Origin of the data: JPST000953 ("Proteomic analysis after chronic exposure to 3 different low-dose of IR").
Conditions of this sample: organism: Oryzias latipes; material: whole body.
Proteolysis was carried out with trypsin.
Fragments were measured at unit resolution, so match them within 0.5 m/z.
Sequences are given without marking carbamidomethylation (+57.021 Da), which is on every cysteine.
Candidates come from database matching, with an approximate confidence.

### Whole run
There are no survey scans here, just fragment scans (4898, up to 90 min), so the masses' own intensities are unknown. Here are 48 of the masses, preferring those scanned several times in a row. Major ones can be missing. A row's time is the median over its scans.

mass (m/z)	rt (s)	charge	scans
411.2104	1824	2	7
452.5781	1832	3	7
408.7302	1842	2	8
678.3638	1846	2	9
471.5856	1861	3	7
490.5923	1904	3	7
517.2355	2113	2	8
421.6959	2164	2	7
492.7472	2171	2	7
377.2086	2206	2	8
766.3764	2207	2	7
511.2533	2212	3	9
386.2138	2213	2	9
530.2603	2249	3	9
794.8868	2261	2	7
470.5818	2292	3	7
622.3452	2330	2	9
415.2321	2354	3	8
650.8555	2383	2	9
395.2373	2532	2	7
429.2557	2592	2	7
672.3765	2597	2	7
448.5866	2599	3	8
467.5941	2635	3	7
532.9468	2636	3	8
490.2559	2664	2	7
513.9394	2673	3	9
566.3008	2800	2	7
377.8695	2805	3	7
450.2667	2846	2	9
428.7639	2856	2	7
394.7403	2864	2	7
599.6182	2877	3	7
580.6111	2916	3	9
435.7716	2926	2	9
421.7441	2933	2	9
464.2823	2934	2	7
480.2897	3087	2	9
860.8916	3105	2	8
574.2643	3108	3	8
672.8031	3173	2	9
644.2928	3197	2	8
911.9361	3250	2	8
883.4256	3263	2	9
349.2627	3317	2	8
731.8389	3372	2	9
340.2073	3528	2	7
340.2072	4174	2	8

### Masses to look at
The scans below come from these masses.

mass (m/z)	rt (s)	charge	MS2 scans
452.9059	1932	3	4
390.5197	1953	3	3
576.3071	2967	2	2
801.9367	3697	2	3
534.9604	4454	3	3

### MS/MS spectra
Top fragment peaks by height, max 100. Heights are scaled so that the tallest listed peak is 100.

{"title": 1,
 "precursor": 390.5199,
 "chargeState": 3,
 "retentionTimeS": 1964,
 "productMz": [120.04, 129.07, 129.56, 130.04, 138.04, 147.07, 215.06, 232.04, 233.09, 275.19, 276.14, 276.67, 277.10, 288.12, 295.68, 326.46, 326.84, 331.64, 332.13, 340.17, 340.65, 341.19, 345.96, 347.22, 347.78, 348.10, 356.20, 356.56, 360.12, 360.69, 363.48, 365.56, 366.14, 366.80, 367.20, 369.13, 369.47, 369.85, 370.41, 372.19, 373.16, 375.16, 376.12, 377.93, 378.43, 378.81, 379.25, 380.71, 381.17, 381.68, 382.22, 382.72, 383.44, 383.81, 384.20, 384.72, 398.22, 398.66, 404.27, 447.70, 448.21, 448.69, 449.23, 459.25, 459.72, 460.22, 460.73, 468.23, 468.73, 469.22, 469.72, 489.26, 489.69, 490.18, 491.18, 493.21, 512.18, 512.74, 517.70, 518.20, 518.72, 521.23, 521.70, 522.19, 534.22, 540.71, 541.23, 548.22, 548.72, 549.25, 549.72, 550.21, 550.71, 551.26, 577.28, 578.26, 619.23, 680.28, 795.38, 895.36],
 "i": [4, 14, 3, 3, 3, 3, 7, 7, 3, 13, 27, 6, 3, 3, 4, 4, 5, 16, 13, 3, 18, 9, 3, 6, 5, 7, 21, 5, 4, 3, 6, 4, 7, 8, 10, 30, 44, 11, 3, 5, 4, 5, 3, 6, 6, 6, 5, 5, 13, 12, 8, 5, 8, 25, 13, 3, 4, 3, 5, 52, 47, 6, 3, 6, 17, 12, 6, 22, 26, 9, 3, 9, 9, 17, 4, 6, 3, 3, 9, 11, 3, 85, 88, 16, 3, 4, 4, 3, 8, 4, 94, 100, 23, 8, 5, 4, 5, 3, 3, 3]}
Peak annotations: 147.07: y1+ +K | 275.19: y2+ +K | 404.27: y3+ +E | 680.28: y5+ +EF | 340.65: y5++ | 795.38: y6+ +D | 447.70: y7++ +V | 521.70: y8++ +M[Oxidation] | 550.21: y9++ +G | 367.20: y9+++ | 129.07: b2+ +AG | 276.14: b3+ +M[Oxidation] | 375.16: b4+ +V | 490.18: b5+ +D | 619.23: b6+ +E | 383.81: b7++ +F | 895.36: b8+ +E | 120.04: immonium F | 491.18: b5+ isotope
Match: AGM[Oxidation]VDEFEKK - 0.99

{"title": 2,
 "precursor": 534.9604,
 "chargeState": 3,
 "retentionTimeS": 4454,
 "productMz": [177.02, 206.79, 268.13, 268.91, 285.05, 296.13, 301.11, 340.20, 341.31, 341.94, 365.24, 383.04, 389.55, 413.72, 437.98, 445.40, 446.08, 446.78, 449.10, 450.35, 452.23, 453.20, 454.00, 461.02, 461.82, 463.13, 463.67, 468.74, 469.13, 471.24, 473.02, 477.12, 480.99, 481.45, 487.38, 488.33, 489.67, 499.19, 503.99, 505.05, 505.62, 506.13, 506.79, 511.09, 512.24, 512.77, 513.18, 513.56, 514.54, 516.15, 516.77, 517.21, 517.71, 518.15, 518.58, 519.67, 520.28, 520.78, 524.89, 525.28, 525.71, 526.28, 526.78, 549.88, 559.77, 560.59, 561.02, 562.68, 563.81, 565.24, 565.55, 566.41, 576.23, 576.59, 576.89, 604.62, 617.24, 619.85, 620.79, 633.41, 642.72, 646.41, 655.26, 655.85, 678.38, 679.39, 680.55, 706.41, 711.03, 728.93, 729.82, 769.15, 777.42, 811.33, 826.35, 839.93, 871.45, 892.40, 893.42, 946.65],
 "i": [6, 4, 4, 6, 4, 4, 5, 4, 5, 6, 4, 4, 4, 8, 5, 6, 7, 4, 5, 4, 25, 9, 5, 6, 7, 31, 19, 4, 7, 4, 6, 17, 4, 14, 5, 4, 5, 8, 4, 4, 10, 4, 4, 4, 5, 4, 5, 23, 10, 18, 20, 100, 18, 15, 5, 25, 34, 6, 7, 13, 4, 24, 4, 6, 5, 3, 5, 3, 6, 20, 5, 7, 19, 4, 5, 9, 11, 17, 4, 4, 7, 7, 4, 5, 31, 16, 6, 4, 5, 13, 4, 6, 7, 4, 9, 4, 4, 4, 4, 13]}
Peak annotations: 365.24: y3+ +AFK | 452.23: y4+ +S | 565.24: y5+ +L | 678.38: y6+ +I | 777.42: y7+ +V | 892.40: y8+ +D | 617.24: y11++ +DPE | 826.35: b8+ | 463.13: b9++ +V | 519.67: b10++ +I | 576.23: b11++ +L | 619.85: b12++ +S | 728.93: b14++ +AF | 453.20: y4+ isotope | 679.39: y6+ isotope
Match: LKGADPEDVILSAFK - 0.99

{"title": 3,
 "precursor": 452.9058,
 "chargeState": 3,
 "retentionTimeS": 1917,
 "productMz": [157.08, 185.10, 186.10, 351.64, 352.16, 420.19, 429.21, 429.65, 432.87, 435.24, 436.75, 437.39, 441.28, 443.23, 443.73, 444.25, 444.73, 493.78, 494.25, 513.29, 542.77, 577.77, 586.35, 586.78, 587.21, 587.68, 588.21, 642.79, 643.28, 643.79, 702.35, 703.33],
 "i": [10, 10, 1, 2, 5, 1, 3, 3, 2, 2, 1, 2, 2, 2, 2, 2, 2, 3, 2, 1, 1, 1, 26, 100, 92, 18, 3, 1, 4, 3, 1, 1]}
Peak annotations: none
Match: no confident match

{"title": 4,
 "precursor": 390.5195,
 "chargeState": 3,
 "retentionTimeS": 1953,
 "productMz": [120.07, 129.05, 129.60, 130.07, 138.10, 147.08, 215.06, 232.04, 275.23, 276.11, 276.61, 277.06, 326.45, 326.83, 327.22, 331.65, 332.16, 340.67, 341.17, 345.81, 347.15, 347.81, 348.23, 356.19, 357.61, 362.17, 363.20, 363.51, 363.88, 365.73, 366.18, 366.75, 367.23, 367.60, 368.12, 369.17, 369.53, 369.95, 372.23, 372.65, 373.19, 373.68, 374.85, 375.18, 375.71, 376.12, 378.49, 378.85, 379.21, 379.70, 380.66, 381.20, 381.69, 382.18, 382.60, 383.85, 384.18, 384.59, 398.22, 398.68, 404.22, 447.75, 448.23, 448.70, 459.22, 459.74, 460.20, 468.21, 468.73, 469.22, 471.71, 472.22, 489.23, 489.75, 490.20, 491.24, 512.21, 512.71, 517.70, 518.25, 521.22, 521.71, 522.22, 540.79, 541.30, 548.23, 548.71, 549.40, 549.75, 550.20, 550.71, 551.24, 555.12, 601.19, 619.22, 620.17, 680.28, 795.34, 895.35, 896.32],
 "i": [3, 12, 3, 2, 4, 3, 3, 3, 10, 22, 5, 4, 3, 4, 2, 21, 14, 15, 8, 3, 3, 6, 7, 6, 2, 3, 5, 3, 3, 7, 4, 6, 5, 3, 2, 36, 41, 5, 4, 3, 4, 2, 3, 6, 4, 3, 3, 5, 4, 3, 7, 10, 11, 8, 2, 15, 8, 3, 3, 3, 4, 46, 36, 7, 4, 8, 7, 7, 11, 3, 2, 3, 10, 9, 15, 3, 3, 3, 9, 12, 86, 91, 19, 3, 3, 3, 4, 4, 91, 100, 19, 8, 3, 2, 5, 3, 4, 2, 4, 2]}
Same precursor as scan 1 and at about the same time. Shared peaks include scan 1's y2+, y3+, y5+, y5++, y6+, y7++, y8++ and y9++.
Peak annotations: 147.08: y1+ +K | 275.23: y2+ +K | 404.22: y3+ +E | 680.28: y5+ +EF | 340.67: y5++ | 795.34: y6+ +D | 398.22: y6++ | 447.75: y7++ +V | 521.71: y8++ +M[Oxidation] | 550.20: y9++ +G | 129.05: b2+ +AG | 276.11: b3+ +M[Oxidation] | 375.18: b4+ +V | 490.20: b5+ +D | 619.22: b6+ +E | 383.85: b7++ +F | 895.35: b8+ +E | 331.65: y5-H2O++ | 120.07: immonium F | 491.24: b5+ isotope | 896.32: b8+ isotope
Match: AGM[Oxidation]VDEFEKK - 0.99

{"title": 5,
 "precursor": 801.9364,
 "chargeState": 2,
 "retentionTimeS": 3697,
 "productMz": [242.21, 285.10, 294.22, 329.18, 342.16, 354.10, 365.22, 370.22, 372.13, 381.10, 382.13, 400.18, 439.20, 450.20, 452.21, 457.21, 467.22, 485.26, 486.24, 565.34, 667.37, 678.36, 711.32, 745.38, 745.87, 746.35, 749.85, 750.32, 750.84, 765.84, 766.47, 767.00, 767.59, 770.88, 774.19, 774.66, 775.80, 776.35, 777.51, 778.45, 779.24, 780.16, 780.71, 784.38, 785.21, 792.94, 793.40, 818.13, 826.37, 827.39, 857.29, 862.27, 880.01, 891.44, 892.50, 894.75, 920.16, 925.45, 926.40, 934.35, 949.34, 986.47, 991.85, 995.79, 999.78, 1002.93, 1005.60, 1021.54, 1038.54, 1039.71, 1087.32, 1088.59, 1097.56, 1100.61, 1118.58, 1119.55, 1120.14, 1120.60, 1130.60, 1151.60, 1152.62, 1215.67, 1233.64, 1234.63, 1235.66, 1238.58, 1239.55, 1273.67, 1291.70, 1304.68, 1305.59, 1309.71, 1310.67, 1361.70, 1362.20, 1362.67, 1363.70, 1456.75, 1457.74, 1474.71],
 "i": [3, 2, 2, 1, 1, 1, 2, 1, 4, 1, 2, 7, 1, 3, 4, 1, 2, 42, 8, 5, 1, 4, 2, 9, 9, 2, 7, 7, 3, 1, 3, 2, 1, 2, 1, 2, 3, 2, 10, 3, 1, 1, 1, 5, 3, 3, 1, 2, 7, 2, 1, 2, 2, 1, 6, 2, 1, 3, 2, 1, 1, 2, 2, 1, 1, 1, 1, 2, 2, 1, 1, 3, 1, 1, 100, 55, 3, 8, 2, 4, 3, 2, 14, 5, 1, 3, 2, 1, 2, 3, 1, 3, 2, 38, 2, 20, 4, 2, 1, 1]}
Same neutral mass as scan 2, at another charge, but 13 min earlier. Recurring here: scan 2's b8+, y4+, y6+, y7+ and y8+.
Peak annotations: 294.22: y2+ +FK | 452.21: y4+ +SA | 678.36: y6+ +IL | 777.51: y7+ +V | 892.50: y8+ +D | 1118.58: y10+ +PE | 1233.64: y11+ +D | 1304.68: y12+ +A | 1361.70: y13+ +G | 745.38: y14++ +K | 242.21: b2+ +LK | 485.26: b5+ +GAD | 826.37: b8+ +PED | 925.45: b9+ +V | 1038.54: b10+ +I | 1151.60: b11+ +L | 1238.58: b12+ +S | 1309.71: b13+ +A | 1456.75: b14+ +F | 467.22: b5-H2O+ | 792.94: parent-H2O++ | 486.24: b5+ isotope | 778.45: y7+ isotope | 827.39: b8+ isotope | 926.40: b9+ isotope | 1039.71: b10+ isotope | 1119.55: y10+ isotope | 1152.62: b11+ isotope | 1234.63: y11+ isotope | 1239.55: b12+ isotope | 1305.59: y12+ isotope | 1310.67: b13+ isotope | 1457.74: b14+ isotope
Match: LKGADPEDVILSAFK - 0.99

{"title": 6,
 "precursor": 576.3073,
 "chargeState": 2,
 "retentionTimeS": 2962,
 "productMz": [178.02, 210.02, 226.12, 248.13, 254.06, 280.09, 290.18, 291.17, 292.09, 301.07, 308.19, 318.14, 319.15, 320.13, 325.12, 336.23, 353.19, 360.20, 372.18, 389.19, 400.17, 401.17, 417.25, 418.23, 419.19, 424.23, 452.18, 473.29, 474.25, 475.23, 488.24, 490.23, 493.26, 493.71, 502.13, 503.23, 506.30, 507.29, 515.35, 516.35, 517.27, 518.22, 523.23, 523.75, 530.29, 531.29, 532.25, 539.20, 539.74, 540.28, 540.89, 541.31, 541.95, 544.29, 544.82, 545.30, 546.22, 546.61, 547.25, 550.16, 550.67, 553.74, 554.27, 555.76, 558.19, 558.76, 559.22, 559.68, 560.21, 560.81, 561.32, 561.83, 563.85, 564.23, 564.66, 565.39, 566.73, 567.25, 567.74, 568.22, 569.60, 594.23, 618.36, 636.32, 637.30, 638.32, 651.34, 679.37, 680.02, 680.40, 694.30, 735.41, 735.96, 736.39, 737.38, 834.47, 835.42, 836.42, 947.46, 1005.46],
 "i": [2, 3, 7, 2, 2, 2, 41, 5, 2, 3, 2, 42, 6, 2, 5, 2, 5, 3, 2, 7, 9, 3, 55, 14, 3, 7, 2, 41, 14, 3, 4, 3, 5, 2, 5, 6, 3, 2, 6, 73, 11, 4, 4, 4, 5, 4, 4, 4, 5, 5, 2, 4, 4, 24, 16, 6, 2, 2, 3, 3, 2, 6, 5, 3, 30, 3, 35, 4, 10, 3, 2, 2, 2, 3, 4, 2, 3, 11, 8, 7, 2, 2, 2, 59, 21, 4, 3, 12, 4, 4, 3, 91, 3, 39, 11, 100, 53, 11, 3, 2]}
Peak annotations: 248.13: y2+ +TK | 473.29: y4+ +PQ | 636.32: y5+ +Y | 735.41: y6+ +V | 834.47: y7+ +V | 318.14: b3+ +GM[Oxidation]L | 417.25: b4+ +V | 516.35: b5+ +V | 679.37: b6+ +Y | 1005.46: b9+ +PQT | 618.36: y5-H2O+ | 400.17: b4-NH3+ | 290.18: a3+ | 389.19: a4+ | 567.25: parent-H2O++ | 401.17: b4-NH3+ isotope | 418.23: b4+ isotope | 474.25: y4+ isotope | 517.27: b5+ isotope | 637.30: y5+ isotope | 835.42: y7+ isotope
Match: GM[Oxidation]LVVYPQTK - 0.99

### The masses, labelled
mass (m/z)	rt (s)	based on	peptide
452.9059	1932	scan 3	unassigned
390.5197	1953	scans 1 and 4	AGM[Oxidation]VDEFEKK
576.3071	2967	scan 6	GM[Oxidation]LVVYPQTK
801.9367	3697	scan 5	LKGADPEDVILSAFK
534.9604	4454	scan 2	LKGADPEDVILSAFK